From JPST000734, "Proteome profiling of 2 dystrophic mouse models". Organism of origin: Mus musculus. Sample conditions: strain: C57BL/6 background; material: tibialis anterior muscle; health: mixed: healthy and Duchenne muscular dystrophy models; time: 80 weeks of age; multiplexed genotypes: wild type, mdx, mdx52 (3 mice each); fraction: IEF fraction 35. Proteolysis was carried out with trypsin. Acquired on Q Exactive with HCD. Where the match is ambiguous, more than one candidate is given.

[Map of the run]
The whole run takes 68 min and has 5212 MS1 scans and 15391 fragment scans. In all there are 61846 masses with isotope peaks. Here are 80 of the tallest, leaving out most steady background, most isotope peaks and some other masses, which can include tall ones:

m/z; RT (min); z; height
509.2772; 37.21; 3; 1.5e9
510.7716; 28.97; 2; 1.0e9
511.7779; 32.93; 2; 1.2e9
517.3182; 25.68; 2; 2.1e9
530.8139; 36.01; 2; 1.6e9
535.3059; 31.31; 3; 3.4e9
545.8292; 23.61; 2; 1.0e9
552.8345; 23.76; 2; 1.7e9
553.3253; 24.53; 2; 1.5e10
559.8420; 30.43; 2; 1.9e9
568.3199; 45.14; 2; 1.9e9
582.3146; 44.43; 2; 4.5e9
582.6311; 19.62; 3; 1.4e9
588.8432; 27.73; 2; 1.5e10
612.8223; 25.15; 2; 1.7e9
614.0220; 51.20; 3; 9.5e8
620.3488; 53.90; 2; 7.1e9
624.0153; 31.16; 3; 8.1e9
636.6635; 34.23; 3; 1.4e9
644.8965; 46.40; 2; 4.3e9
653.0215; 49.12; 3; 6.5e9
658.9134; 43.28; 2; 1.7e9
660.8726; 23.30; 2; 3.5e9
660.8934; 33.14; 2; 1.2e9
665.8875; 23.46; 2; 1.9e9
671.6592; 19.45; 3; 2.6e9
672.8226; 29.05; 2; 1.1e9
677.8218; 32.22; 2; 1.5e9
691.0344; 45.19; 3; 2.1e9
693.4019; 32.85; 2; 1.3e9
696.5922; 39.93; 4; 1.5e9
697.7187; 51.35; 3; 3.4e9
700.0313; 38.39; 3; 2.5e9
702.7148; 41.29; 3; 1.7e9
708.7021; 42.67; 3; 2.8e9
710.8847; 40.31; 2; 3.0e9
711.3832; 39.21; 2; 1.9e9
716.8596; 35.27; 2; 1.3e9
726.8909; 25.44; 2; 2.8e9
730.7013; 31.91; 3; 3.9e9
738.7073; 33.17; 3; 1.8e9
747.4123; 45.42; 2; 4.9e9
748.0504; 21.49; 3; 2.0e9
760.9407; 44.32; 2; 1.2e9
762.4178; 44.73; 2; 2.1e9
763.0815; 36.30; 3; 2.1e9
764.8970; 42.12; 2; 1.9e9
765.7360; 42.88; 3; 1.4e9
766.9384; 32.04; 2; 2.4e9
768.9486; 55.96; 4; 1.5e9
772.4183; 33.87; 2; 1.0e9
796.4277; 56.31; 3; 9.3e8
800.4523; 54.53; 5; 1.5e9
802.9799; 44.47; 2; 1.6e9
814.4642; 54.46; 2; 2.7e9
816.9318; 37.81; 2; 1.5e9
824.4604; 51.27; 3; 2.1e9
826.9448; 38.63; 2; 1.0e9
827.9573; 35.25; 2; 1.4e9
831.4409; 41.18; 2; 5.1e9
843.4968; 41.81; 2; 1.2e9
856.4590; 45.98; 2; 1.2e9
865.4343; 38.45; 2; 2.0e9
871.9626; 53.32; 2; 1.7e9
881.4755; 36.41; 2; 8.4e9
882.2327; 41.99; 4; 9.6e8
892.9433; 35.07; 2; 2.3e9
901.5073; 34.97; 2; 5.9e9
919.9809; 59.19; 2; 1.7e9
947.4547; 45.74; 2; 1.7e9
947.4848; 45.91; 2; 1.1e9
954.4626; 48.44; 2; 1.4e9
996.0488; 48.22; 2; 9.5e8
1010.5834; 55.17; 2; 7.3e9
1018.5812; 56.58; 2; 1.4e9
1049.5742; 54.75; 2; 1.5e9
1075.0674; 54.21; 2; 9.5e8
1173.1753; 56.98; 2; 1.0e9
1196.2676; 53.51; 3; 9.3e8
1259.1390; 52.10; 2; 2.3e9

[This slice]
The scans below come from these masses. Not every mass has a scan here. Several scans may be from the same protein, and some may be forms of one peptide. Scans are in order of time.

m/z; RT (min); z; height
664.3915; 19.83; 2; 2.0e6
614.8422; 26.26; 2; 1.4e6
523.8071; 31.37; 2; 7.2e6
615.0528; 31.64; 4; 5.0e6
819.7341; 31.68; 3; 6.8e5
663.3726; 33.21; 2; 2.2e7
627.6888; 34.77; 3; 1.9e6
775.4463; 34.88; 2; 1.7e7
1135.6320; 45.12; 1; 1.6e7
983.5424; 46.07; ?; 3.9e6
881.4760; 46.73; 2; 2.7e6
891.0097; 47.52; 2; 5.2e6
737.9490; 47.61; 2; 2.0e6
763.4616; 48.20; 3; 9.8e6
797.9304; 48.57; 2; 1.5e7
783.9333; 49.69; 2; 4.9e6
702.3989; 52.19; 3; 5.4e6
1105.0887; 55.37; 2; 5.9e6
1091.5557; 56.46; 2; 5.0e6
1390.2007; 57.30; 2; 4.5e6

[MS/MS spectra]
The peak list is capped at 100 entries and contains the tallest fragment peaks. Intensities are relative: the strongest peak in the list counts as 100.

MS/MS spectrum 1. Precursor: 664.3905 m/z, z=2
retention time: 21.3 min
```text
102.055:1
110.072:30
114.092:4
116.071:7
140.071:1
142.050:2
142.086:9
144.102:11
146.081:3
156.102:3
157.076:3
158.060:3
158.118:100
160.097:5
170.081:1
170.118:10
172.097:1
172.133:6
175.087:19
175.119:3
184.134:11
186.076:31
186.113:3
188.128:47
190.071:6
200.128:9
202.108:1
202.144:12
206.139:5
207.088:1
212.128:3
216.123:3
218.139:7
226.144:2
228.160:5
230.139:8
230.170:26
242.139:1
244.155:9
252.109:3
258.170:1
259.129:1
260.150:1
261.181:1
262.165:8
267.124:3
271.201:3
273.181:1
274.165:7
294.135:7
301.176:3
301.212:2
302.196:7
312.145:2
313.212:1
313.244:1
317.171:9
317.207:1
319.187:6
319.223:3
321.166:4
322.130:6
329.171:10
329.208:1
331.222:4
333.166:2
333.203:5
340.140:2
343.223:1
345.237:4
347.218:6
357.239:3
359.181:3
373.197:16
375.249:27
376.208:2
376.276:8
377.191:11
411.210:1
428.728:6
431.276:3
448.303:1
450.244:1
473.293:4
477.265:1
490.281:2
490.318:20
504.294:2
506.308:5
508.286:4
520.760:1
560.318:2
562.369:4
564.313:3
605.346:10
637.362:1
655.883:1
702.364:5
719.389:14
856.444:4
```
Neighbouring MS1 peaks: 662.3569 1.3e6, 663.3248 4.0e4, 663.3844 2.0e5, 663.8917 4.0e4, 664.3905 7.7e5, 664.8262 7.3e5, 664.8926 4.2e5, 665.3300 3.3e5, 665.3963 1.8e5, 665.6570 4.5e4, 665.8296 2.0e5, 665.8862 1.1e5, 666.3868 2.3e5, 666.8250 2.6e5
Annotation: -
Call: no confident match

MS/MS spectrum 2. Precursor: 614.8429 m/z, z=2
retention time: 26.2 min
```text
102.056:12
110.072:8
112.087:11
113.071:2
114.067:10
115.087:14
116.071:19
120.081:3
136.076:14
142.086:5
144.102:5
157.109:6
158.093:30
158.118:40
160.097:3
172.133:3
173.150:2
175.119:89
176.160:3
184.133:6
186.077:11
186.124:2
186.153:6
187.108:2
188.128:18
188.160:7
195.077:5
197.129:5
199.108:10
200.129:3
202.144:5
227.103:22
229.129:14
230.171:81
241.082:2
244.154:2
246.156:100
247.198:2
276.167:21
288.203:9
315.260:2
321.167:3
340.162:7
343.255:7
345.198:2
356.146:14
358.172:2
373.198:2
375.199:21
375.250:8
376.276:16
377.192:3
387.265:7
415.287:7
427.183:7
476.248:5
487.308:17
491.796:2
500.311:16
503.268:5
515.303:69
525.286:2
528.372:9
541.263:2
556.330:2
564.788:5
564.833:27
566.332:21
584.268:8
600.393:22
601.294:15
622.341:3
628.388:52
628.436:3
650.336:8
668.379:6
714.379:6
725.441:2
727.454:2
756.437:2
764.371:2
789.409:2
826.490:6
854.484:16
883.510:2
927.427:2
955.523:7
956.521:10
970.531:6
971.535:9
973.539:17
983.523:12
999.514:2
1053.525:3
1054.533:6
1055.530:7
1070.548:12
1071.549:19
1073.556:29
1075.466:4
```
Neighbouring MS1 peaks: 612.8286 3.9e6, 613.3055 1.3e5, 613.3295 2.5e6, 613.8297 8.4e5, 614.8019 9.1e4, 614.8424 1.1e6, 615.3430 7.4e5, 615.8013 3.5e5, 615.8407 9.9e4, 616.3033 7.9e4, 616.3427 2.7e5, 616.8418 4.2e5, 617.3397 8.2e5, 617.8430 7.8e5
Annotation: y1 175.119; y2 246.156; y3 375.199; y5 601.294; y6 714.379; b2 515.303; b3 628.388; b4 725.441; b5 854.484; b6 983.523; y1-H2O 157.109; y1-NH3 158.093; y2-NH3 229.129; y3-NH3 358.172; y5-NH3 584.268; a2 487.308; a3 600.393; a5 826.490; int PEE 356.146; int PEEA 427.183; Imm-E 102.056; Imm-R-NH3 112.087; intact tag 230.171
Call: (+229.16)-GK(+100.02)LPEEAR
Match probability: 90%
From: Glucose-6-phosphate isomerase (Gpi, P06745)

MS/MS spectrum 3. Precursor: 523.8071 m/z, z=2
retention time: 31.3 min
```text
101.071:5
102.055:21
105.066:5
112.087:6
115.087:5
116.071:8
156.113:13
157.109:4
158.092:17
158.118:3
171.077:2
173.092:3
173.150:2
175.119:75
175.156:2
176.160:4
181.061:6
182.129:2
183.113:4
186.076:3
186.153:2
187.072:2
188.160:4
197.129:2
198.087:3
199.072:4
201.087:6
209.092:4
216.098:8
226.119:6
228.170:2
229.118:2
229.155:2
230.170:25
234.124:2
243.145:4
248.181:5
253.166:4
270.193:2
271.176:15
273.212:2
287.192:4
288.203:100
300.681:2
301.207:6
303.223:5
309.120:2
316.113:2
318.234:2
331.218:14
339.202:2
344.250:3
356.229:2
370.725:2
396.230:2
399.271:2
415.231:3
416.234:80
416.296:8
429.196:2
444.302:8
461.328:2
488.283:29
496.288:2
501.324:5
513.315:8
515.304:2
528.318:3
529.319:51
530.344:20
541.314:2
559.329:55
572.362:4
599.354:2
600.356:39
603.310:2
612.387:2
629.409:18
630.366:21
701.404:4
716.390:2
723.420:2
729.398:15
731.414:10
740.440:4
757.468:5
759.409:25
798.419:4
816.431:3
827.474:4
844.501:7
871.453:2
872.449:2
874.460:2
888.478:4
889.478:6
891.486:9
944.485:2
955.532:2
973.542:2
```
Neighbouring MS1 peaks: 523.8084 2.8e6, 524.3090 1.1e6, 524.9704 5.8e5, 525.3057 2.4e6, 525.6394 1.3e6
Annotation: y1 175.119; y2 288.203; y4 488.283; y6 716.390; b1 331.218; b3 559.329; b4 630.366; b5 759.409; y1-H2O 157.109; y1-NH3 158.092; y2-H2O 270.193; y2-NH3 271.176; b3-H2O 541.314; a1 303.223; a5 731.414; int EVAE 429.196; Imm-E 102.055; Imm-R-NH3 112.087; intact tag 230.170
Call: (+229.16)-TEVAELR
Match probability: 80%
From: Lamin-B2 (Lmnb2, P21619) (or a close relative), if the peptide is right

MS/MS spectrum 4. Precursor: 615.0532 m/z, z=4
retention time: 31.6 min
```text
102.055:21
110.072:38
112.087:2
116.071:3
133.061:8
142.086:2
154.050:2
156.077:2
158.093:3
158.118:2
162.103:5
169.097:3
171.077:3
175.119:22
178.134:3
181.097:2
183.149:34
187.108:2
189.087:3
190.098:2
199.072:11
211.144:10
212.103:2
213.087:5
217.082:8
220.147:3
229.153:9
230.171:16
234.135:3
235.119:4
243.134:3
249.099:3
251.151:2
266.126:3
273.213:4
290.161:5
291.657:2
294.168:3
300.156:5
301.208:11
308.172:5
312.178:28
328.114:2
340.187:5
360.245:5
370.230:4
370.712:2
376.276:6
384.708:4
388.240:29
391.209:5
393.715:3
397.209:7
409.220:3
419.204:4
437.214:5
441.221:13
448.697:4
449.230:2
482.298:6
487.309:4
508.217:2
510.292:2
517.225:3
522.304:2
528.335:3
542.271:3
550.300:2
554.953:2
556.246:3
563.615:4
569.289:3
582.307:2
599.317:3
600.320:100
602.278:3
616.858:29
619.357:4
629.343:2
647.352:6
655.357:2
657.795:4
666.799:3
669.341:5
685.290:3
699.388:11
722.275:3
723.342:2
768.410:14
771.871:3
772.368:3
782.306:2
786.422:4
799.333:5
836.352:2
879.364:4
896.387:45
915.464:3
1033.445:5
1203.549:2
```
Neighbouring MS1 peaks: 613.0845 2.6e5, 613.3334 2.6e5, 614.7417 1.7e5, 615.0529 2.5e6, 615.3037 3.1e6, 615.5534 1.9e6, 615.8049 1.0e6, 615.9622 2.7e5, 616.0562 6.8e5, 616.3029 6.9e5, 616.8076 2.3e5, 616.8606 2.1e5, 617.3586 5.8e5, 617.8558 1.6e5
Annotation: y1 175.119; y2 312.178; y3 441.221; y4 556.246; y5 685.290; y6 799.333; y7 896.387; y7^2 448.697; y8 1033.445; y8^2 517.225; y10 1203.549; y10^2 602.278; y11^2 666.799; y12^2 723.342; y13^2 771.871; b1 301.208; b2 388.240; b4 600.320; b5 699.388; b6 786.422; b7 915.464; y1-NH3 158.093; y2-H2O 294.168; y6-NH3 782.306; y7-NH3 879.364; y8-H2O^2 508.217; y11-H2O^2 657.795; b2-H2O 370.230; b4-H2O 582.307; b6-H2O 768.410; a1 273.213; a2 360.245; int VS-H2O 169.097; int PI-CO 183.149; int VS 187.108; int SE-CO 189.087; int SE-H2O 199.072; int PI 211.144; int PN 212.103; int PD 213.087; int SE 217.082; int HP 235.119; int IE 243.134; int LH 251.151; int IEG 300.156; int GLH 308.172; int EPI 340.187; int PIEG 397.209; int EGLH 437.214; int PIEGL 510.292; int PIEGLH 647.352; int PNEDEH 722.275; Imm-E 102.055; Imm-H 110.072; Imm-R-NH3 112.087; intact tag 230.171; y13^2+i 772.368
Call: (+229.16)-ASPDVSEPIEGLHPNEDEHR
Match probability: 99%
From: Platelet glycoprotein 4 (Cd36, Q08857)

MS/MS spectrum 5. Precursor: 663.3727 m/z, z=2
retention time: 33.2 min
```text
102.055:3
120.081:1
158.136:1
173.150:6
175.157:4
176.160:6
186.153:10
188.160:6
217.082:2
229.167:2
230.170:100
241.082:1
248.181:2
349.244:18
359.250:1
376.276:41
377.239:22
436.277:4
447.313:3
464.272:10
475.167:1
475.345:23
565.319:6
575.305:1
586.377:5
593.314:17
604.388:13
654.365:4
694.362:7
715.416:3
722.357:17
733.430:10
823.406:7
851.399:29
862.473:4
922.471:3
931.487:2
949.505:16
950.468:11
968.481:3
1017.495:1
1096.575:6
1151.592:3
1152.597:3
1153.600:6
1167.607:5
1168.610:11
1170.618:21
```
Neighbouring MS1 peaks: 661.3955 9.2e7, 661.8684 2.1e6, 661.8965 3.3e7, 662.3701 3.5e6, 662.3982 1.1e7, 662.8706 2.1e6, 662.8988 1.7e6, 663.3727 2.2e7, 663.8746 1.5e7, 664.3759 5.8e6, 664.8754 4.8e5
Annotation: y1 376.276; y2 475.345; y3 604.388; y4 733.430; y5 862.473; y6 949.505; b1 377.239; b2 464.272; b3 593.314; b4 722.357; b5 851.399; b6 950.468; y1-NH3 359.250; y3-H2O 586.377; y4-H2O 715.416; y6-H2O 931.487; b3-H2O 575.305; a1 349.244; a2 436.277; a3 565.319; a4 694.362; a5 823.406; a6 922.471; prec-H2O^2 654.365; int SE 217.082; int SEEE 475.167; Imm-E 102.055; Imm-F 120.081; intact tag 230.170
Call: (+229.16)-FSEEEVK(+229.16)
Match probability: 99%
From: Myosin regulatory light chain 10 (Myl10, Q62082)

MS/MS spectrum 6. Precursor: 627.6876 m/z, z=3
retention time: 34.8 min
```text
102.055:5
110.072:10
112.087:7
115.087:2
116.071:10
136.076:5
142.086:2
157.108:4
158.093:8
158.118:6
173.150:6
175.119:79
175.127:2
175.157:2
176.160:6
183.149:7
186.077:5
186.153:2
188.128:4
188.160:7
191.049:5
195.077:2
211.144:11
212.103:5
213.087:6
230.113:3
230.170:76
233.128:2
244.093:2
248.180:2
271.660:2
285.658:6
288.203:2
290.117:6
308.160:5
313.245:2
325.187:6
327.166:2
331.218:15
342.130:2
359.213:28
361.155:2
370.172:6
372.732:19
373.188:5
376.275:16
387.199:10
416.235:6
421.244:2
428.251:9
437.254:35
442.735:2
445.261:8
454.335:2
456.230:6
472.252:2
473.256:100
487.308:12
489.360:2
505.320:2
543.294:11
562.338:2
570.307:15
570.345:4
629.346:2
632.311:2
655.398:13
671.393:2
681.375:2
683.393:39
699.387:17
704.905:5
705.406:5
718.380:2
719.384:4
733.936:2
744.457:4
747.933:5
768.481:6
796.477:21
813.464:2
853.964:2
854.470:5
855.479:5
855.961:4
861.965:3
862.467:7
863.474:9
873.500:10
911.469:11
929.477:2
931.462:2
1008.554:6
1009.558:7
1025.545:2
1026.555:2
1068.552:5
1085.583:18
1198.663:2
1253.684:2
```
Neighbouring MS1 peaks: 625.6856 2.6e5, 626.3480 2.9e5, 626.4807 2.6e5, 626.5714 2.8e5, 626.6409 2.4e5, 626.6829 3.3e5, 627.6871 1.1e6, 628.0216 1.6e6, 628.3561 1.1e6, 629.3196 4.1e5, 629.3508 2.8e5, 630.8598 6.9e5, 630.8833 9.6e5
Annotation: y1 175.119; y3 387.199; y4 744.457; y4^2 372.732; y5 873.500; y5^2 437.254; y7 1085.583; y7^2 543.294; y8 1198.663; y10^2 704.905; b1 359.213; b2 473.256; b3 570.307; b4 683.393; b5 796.477; b7 1008.554; b9^2 747.933; b11^2 853.964; y1-H2O 157.108; y1-NH3 158.093; y3-NH3 370.172; y5-H2O^2 428.251; y7-NH3 1068.552; b2-NH3 456.230; a1 331.218; a2 445.261; a4 655.398; a5 768.481; int PL-CO 183.149; int PL 211.144; int NP 212.103; int PD 213.087; int NPL 325.187; int PDE 342.130; int EK(+229.16) 487.308; int K(+229.16)PD 570.345; int PDEK(+229.16) 699.387; int PDEK(+229.16)PD 911.469; Imm-E 102.055; Imm-R-NH3 112.087; intact tag 230.170; y10^2+i 705.406; b7+i 1009.558
Call: (+229.16)-ENPLLPDEK(+229.16)PDR
Match probability: 99%
From: Ecto-ADP-ribosyltransferase 3 (Art3, Q8R2G4)

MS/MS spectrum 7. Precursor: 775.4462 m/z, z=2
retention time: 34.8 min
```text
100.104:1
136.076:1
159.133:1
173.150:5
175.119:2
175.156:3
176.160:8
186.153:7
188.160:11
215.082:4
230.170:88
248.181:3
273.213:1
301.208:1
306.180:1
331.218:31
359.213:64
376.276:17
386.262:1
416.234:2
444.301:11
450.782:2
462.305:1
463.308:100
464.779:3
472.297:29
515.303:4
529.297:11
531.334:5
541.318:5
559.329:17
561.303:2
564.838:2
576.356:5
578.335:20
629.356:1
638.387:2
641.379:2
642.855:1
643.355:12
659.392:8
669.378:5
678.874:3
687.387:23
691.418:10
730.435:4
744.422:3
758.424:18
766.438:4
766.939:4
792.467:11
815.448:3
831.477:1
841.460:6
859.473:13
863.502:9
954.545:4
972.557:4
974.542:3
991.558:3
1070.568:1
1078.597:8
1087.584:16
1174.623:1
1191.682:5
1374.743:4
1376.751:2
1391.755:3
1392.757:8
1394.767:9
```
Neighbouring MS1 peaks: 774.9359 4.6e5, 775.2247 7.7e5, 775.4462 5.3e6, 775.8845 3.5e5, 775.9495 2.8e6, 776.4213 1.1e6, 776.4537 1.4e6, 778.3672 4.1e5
Annotation: y1 376.276; y2 463.308; y3 578.335; y4 691.418; y5 792.467; y6 863.502; y7 991.558; y8 1078.597; y9 1191.682; b1 359.213; b2 472.297; b3 559.329; b4 687.387; b5 758.424; b6 859.473; b7 972.557; b8 1087.584; b9 1174.623; y3-NH3 561.303; y7-NH3 974.542; b3-H2O 541.318; b4-H2O 669.378; b6-H2O 841.460; b7-H2O 954.545; a1 331.218; a2 444.301; a3 531.334; a4 659.392; a5 730.435; a6 831.477; prec-H2O^2 766.438; prec-NH3^2 766.939; intact tag 230.170
Call: (+229.16)-ELSQATIDSK(+229.16)
Match probability: 99%
From: Phospholipase A-2-activating protein (Plaa, P27612)

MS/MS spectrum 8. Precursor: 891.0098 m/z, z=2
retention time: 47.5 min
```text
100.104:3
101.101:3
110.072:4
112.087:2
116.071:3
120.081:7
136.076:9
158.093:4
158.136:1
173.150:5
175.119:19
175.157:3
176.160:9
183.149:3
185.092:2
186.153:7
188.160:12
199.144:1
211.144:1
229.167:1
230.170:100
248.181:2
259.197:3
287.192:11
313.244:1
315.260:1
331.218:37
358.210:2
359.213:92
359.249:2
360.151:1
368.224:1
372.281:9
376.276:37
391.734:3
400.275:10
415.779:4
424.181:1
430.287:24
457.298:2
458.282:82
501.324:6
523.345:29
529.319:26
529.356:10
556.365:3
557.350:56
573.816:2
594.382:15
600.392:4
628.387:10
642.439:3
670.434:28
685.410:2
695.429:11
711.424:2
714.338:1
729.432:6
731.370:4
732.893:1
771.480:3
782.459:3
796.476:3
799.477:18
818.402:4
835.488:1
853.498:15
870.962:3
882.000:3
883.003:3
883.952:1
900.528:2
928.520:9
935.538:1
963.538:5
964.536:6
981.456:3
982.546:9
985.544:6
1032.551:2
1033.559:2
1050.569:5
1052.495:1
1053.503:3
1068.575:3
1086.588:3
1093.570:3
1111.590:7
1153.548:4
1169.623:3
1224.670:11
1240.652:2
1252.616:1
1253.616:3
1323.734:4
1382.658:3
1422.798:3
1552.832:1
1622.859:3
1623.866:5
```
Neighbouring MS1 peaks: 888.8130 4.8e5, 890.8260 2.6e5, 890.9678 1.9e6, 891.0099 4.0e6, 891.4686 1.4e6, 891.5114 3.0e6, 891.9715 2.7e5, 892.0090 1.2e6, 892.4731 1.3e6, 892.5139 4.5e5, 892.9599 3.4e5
Annotation: y1 376.276; y2 523.345; y3 594.382; y4 695.429; y5 796.476; y6 853.498; y7 982.546; y8 1111.590; y9 1224.670; y10 1323.734; y11 1422.798; b1 359.213; b2 458.282; b3 557.350; b4 670.434; b5 799.477; b6 928.520; b7 985.544; b8 1086.588; y1-NH3 359.249; y6-H2O 835.488; y7-H2O 964.536; y8-H2O 1093.570; b8-H2O 1068.575; b9-H2O 1169.623; b10-H2O 1240.652; a1 331.218; a2 430.287; a3 529.356; a4 642.439; a5 771.480; a6 900.528; prec-H2O^2 882.000; int VV 199.144; Imm-F 120.081; intact tag 230.170
Call: (+229.16)-EVVLEEGTTAFK(+229.16)
Match probability: 99%
From: Platelet glycoprotein 4 (Cd36, Q08857)
Probable co-eluting peptide: (+229.16)-GLEVTAYSPLGSSDR/2 at m/z 890.97, with y1 175.119; b2 400.275; b3 529.319; b4 628.387; b5 729.432; y7 731.370; y8 818.402; b7 963.538; b8 1050.569; y10 1052.495; y11 1153.548; y12 1252.616

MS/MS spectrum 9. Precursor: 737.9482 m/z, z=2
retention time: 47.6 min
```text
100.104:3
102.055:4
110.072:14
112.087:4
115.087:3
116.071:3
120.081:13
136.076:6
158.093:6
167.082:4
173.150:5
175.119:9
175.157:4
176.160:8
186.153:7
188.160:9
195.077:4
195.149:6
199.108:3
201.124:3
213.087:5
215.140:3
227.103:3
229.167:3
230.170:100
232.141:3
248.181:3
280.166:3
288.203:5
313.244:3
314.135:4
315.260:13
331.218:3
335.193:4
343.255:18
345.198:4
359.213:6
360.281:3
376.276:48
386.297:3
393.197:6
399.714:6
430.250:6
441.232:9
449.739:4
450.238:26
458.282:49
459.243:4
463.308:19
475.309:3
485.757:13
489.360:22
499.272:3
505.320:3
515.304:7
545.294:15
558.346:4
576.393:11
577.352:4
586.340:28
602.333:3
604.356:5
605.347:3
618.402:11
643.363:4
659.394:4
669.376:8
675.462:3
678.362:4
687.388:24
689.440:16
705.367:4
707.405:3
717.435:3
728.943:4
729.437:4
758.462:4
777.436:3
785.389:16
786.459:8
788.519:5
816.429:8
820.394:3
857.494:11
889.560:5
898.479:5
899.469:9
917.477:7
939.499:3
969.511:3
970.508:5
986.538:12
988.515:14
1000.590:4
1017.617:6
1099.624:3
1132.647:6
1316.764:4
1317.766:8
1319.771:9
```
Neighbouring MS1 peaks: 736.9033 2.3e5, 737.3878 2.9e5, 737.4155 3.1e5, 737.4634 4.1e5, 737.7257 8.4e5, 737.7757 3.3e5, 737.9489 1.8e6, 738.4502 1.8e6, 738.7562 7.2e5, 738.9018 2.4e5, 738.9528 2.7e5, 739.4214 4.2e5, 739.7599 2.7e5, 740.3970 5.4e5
Annotation: y1 376.276; y2 489.360; y3 618.402; y4 689.440; y6 889.560; y7 1017.617; y8 1132.647; b1 343.255; b2 458.282; b3 586.340; b4 687.388; b5 786.459; b6 857.494; b7 986.538; b8 1099.624; y7-NH3 1000.590; b4-H2O 669.376; b7-NH3 969.511; a1 315.260; a3 558.346; a4 659.394; a5 758.462; prec-H2O^2 728.943; prec-NH3^2 729.437; Imm-E 102.055; intact tag 230.170
Call: (+229.16)-LDQTVAELK(+229.16)
Match probability: 99%
From: Tubulin-specific chaperone cofactor E-like protein (Tbcel, Q8C5W3)

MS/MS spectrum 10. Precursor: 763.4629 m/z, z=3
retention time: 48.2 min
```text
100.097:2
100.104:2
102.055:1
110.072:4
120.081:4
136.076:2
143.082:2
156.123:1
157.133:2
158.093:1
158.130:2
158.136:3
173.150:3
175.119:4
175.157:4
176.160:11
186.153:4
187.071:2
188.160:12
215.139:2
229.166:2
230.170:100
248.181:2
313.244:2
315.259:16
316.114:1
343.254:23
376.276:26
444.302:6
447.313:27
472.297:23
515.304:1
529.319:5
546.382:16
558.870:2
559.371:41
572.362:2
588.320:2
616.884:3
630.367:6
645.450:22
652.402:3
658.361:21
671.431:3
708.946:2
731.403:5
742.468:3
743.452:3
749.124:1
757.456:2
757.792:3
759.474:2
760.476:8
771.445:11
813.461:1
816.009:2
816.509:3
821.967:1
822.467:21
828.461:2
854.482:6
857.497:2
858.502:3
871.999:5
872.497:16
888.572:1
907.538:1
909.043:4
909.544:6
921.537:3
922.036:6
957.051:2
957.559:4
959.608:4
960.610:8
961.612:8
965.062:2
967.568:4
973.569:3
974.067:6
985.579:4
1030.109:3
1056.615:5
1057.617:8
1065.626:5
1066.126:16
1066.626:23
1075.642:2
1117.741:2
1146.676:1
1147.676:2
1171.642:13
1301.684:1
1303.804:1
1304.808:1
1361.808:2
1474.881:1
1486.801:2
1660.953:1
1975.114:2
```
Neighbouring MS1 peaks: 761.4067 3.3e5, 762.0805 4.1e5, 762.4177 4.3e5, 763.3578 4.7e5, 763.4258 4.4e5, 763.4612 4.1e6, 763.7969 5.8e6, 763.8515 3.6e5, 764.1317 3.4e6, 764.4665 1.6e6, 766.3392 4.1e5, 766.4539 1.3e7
Annotation: y1 376.276; y2 447.313; y3 546.382; y4 645.450; y5 760.476; y6 1117.741; y6^2 559.371; y7^2 616.884; y8 1303.804; y8^2 652.402; y9^2 708.946; y10^2 759.474; y11^2 816.009; y13^2 909.043; y14^2 973.569; b1 343.254; b2 472.297; b3 529.319; b4 658.361; b5 771.445; b6 872.497; b7 985.579; b8 1056.615; b9 1171.642; b11^2 822.467; b12^2 871.999; b13^2 921.537; b14^2 957.051; y5-H2O 742.468; y5-NH3 743.452; b6-H2O 854.482; b7-H2O 967.568; b11-H2O^2 813.461; a1 315.259; a2 444.302; a4 630.367; prec-H2O^3 757.456; prec-NH3^3 757.792; int EG 187.071; int LT 215.139; int EGE 316.114; int K(+229.16)DV 572.362; int DK(+229.16)D 588.320; int K(+229.16)DVV 671.431; Imm-E 102.055; intact tag 230.170; y11^2+i 816.509; y13^2+i 909.544; b13^2+i 922.036; b14^2+i 957.559; y14^2+i 974.067; y8+i 1304.808
Call: (+229.16)-LEGELTLADK(+229.16)DVVAK(+229.16)
Match probability: 99%
From: AHNAK nucleoprotein 2 (Ahnak2, A0A7N9VR94)

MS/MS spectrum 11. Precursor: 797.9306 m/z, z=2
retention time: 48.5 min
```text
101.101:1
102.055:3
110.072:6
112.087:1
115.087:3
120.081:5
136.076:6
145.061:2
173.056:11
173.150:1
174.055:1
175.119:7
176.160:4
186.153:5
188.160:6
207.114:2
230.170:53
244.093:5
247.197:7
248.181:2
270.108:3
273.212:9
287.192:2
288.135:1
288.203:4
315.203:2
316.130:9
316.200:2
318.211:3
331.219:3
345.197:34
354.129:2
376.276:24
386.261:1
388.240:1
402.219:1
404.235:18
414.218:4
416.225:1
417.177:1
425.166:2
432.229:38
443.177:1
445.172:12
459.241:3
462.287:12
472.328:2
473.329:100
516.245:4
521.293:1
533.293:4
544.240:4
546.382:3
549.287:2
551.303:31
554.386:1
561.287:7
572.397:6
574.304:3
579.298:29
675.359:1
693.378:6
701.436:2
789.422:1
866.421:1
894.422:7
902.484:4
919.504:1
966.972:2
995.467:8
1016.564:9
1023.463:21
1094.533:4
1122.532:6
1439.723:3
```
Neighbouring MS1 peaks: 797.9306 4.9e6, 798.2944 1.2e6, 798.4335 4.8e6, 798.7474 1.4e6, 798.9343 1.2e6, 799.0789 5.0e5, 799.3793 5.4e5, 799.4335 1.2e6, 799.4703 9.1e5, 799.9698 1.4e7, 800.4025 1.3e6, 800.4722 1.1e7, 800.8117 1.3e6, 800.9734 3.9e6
Annotation: y1 376.276; y2 473.329; y3 572.397; y4 701.436; y5 919.504; y6 1016.564; b1 345.197; b2 432.229; b3 579.298; b5 894.422; b6 1023.463; b7 1122.532; y3-H2O 554.386; y5-NH3 902.484; b2-H2O 414.218; b3-H2O 561.287; a2 404.235; a3 551.303; a5 866.421; a6 995.467; a7 1094.533; prec-NH3^2 789.422; int PW(+31.99)-CO 288.135; int PW(+31.99) 316.130; int PW(+31.99)E 445.172; int PW(+31.99)EV 544.240; Imm-E 102.055; Imm-F 120.081; intact tag 230.170
Call: (+229.16)-DSFPW(+31.99)EVPK(+229.16)
Match probability: 90%
From: S-adenosylmethionine synthase isoform type-2 (Mat2a, Q3THS6)

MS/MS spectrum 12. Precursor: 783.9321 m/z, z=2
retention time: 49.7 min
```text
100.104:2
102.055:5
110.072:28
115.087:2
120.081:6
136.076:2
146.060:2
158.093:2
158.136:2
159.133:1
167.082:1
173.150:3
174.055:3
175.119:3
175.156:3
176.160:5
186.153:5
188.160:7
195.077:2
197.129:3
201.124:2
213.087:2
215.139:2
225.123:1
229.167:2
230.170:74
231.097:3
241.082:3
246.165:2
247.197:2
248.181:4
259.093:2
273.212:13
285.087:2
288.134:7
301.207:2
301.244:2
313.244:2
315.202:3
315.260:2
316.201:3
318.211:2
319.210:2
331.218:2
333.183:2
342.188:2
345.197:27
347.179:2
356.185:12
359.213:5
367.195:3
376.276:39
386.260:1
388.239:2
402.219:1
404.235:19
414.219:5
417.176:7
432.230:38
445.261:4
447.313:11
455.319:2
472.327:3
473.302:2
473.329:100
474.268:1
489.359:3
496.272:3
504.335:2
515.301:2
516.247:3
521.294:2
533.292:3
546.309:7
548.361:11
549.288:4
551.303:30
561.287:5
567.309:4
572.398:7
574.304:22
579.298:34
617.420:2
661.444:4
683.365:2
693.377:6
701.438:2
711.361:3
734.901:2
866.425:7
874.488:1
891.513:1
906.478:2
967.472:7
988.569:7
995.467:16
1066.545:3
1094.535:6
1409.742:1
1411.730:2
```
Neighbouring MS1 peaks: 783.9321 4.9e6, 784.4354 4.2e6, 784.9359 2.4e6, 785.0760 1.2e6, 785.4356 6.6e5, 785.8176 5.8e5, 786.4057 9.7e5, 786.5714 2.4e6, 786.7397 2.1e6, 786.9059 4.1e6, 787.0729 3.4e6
Compared with scan 11, this peptide measures about 28.00 Da lighter. Recurring here: that scan's b1, b2, b3, y1, y2, y3 and y4. Moved by the same mass: that scan's b5 to 866.425, b6 to 995.467, b7 to 1094.535, y5 to 891.513, y6 to 988.569.
Annotation: y1 376.276; y2 473.329; y3 572.398; y4 701.438; y5 891.513; y6 988.569; b1 345.197; b2 432.230; b3 579.298; b5 866.425; b6 995.467; b7 1094.535; y2-H2O 455.319; y5-NH3 874.488; b2-H2O 414.219; b3-H2O 561.287; a2 404.235; a3 551.303; a6 967.472; a7 1066.545; int VP 197.129; int PW(+3.99) 288.134; int PW(+3.99)E 417.176; int PW(+3.99)EV 516.247; Imm-E 102.055; Imm-F 120.081; intact tag 230.170
Call: (+229.16)-DSFPW(+3.99)EVPK(+229.16)
Match probability: 90%
From: S-adenosylmethionine synthase isoform type-2 (Mat2a, Q3THS6)

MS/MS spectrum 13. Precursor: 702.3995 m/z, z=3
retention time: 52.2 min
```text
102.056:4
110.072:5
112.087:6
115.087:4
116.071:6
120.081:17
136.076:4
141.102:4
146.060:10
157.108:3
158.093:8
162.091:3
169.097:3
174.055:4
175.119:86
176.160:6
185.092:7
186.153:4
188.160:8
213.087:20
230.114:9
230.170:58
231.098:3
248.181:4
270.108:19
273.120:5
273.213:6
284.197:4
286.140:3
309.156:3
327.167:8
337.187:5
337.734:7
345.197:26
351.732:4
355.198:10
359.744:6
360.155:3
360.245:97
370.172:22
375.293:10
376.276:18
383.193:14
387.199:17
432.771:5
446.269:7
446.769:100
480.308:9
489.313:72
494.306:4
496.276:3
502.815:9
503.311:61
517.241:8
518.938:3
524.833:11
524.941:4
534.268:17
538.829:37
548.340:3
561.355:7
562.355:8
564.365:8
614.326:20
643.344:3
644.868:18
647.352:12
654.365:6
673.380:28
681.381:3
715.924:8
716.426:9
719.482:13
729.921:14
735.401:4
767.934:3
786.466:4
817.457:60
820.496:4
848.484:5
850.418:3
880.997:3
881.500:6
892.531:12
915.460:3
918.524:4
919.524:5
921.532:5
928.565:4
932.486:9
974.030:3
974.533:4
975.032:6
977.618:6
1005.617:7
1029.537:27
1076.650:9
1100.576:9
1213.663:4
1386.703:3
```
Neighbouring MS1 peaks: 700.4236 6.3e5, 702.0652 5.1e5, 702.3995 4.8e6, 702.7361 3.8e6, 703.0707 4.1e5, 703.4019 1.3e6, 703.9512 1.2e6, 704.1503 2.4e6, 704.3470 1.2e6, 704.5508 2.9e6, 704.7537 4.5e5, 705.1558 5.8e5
Annotation: y1 175.119; y3 387.199; y4 534.268; y5 647.352; y7 817.457; y8 932.486; y9 1029.537; y10 1100.576; y11 1213.663; y13^2 880.997; b1 345.197; b2^2 351.732; b3 892.531; b3^2 446.769; b4 1005.617; b4^2 503.311; b5 1076.650; b5^2 538.829; b7^2 644.868; b8^2 673.380; b9^2 729.921; b10^2 786.466; y1-H2O 157.108; y1-NH3 158.093; y2-NH3 273.120; y3-NH3 370.172; y4-NH3 517.241; y8-NH3 915.460; y12-NH3 1386.703; b4-H2O^2 494.306; a4 977.618; int AP-CO 141.102; int AP 169.097; int PD-CO 185.092; int PD 213.087; int PDG 270.108; int GLI 284.197; int DGL 286.140; int FPD 360.155; int PDGL 383.193; int PDGLI 496.276; int K(+229.16)W(+3.99) 548.340; int PDGLIF 643.344; Imm-R-NH3 112.087; Imm-F 120.081; intact tag 230.170; y13^2+i 881.500
Call: (+229.16)-DK(+229.16)W(+3.99)LAPDGLIFPDR
Match probability: 90%
From: Protein arginine N-methyltransferase 1 (Prmt1, Q9JIF0)

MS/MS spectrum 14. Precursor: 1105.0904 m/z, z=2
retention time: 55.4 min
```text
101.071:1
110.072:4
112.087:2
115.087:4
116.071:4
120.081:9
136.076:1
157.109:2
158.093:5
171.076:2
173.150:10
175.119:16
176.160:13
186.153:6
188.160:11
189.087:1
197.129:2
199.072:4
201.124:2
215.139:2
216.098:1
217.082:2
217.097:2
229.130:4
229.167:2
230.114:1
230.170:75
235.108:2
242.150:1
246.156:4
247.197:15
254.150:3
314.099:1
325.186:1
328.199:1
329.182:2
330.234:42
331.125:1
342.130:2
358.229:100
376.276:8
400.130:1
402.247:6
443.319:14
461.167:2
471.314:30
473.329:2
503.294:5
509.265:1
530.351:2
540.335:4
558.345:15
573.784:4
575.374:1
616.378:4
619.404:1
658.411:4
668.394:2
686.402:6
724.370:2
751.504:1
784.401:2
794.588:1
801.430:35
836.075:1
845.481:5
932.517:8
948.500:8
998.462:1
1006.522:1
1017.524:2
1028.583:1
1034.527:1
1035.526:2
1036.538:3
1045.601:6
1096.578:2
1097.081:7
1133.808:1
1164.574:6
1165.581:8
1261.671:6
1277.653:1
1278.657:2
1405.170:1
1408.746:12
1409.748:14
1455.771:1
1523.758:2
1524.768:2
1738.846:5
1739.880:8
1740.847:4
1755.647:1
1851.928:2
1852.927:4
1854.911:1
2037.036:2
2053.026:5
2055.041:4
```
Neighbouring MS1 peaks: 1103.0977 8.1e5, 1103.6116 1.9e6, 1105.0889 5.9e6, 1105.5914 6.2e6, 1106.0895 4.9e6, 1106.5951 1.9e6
Annotation: y1 175.119; y2 246.156; y4 402.247; y5 503.294; y6 616.378; y8 845.481; y9 932.517; y10 1045.601; y12 1261.671; y13 1408.746; y14 1523.758; b1 358.229; b2 471.314; b3 558.345; b4 686.402; b5 801.430; b6 948.500; b7 1035.526; b8 1164.574; b9 1277.653; y1-H2O 157.109; y1-NH3 158.093; y2-NH3 229.130; y3-NH3 328.199; y10-NH3 1028.583; b3-H2O 540.335; b4-H2O 668.394; b5-NH3 784.401; b7-H2O 1017.524; a1 330.234; a2 443.319; a3 530.351; a4 658.411; prec-NH3^2 1096.578; int ST-H2O 171.076; int ST 189.087; int LT-H2O 197.129; int SE-H2O 199.072; int IS 201.124; int LT 215.139; int SQ 216.098; int SE 217.082; int FS-H2O 217.097; int TQ 230.114; int FS 235.108; int QL 242.150; int ISQ 329.182; int SQD 331.125; Imm-Q 101.071; Imm-R-NH3 112.087; Imm-F 120.081; intact tag 230.170; b8+i 1165.581; b9+i 1278.657; y13+i 1409.748; y14+i 1524.768
Call: (+229.16)-QISQDFSELSTQLTGVAR
Match probability: 99%
From: Vacuolar fusion protein MON1 homolog A (Mon1a, Q6PDG8)

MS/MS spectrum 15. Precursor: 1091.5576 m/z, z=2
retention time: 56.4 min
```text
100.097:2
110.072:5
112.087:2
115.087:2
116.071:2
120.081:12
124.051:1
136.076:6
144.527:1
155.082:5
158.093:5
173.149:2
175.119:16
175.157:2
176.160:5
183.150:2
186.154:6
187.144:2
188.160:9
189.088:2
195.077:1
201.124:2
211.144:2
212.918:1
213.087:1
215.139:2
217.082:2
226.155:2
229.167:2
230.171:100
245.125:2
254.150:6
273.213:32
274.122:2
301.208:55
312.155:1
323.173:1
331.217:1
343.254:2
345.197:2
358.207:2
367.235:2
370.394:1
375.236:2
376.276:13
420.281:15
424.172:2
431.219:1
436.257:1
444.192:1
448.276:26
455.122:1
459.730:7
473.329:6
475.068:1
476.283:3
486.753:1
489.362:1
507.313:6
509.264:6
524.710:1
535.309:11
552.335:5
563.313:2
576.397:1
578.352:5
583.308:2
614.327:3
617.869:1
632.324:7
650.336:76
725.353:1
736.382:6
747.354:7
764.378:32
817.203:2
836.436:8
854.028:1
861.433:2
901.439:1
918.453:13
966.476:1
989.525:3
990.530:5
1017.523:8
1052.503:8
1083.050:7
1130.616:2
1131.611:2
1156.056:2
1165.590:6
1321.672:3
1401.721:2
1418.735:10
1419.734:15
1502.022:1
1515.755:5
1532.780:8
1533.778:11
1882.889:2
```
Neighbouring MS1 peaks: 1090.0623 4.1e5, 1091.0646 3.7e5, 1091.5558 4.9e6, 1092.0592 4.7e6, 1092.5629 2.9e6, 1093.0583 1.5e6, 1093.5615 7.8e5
Annotation: y1 175.119; y3 375.236; y4 476.283; y5 563.313; y7 836.436; y9 1052.503; y10 1165.590; y12 1321.672; y13 1418.735; y14 1532.780; b1 301.208; b2 448.276; b3 535.309; b4 650.336; b5 764.378; b6 861.433; b7 918.453; b8 1017.523; b9 1130.616; y1-NH3 158.093; y2-NH3 245.125; y3-NH3 358.207; y14-NH3 1515.755; b4-H2O 632.324; b5-NH3 747.354; a1 273.213; a2 420.281; a3 507.313; a5 736.382; a8 989.525; prec-NH3^2 1083.050; int PG 155.082; int TL-CO 187.144; int ST 189.088; int LS 201.124; int TL 215.139; int SE 217.082; int PGV 254.150; int LC(+57.02) 274.122; int PGVL 367.235; int PGVLSE 583.308; Imm-R-NH3 112.087; Imm-F 120.081; intact tag 230.171; b9+i 1131.611; y13+i 1419.734; y14+i 1533.778
Call: (+229.16)-AFSDNPGVLSELC(+57.02)STLSR
Match probability: 99%
From: Armadillo repeat-containing protein 6 (Armc6, Q8BNU0)

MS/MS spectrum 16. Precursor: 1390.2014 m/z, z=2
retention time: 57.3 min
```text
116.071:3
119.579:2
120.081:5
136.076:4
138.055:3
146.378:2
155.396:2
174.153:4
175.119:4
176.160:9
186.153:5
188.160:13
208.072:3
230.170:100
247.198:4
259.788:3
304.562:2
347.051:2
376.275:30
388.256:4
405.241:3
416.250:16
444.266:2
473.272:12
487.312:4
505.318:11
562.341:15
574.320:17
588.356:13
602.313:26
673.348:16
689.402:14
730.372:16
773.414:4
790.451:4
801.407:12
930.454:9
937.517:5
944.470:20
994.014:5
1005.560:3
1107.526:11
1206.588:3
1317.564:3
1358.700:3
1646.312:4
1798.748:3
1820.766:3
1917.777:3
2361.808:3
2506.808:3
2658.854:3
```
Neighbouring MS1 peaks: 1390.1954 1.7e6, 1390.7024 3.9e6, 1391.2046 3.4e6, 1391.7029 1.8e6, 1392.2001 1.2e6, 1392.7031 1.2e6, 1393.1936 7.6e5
Annotation: y1 376.275; y2 505.318; b1 416.250; b2 473.272; b3 602.313; b4 673.348; b5 730.372; b6 801.407; b7 944.470; b8 1107.526; b9 1206.588; y2-H2O 487.312; y3-CH4SO 588.356; y4-CH4SO 689.402; y5-CH4SO 790.451; y6-CH4SO 937.517; a1 388.256; a3 574.320; a6 773.414; Imm-F 120.081; Imm-Y 136.076; intact tag 230.170
Call: (+229.16)-WGEAGAE(+14.02)YVVESTGVFTTM(+15.99)EK(+229.16)
Match probability: 85%
From: Glyceraldehyde-3-phosphate dehydrogenase (Gapdh, P16858)

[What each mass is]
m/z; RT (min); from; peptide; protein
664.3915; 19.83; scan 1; unassigned; -
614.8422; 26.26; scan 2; (+229.16)-GK(+100.02)LPEEAR; Gpi
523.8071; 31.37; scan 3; (+229.16)-TEVAELR (uncertain); Lmnb2 (or a close relative), if the peptide is right
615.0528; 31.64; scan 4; (+229.16)-ASPDVSEPIEGLHPNEDEHR; Cd36
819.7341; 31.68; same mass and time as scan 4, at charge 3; (+229.16)-ASPDVSEPIEGLHPNEDEHR; Cd36
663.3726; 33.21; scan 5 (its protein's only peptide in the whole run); (+229.16)-FSEEEVK(+229.16); Myl10 (rests on one peptide)
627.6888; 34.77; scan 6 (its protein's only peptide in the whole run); (+229.16)-ENPLLPDEK(+229.16)PDR; Art3 (rests on one peptide)
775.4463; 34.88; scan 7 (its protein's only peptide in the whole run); (+229.16)-ELSQATIDSK(+229.16); Plaa (rests on one peptide)
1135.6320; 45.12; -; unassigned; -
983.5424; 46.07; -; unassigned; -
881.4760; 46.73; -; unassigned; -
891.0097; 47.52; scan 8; (+229.16)-EVVLEEGTTAFK(+229.16); Cd36
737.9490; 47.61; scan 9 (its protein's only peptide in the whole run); (+229.16)-LDQTVAELK(+229.16); Tbcel (rests on one peptide)
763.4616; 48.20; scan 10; (+229.16)-LEGELTLADK(+229.16)DVVAK(+229.16); Ahnak2
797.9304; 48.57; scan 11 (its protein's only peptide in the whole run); (+229.16)-DSFPW(+31.99)EVPK(+229.16); Mat2a (rests on one peptide)
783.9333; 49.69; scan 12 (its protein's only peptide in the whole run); (+229.16)-DSFPW(+3.99)EVPK(+229.16); Mat2a (rests on one peptide)
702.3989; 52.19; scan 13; (+229.16)-DK(+229.16)W(+3.99)LAPDGLIFPDR; Prmt1
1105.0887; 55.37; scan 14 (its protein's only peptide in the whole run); (+229.16)-QISQDFSELSTQLTGVAR; Mon1a (rests on one peptide)
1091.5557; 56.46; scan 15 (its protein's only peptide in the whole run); (+229.16)-AFSDNPGVLSELC(+57.02)STLSR; Armc6 (rests on one peptide)
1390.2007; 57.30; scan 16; (+229.16)-WGEAGAE(+14.02)YVVESTGVFTTM(+15.99)EK(+229.16); Gapdh

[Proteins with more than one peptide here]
- Scans 4 and 8: 2 peptides of Platelet glycoprotein 4 (Cd36, Q08857). These scans cover residues 41-52 and 349-368 of its 472 residues.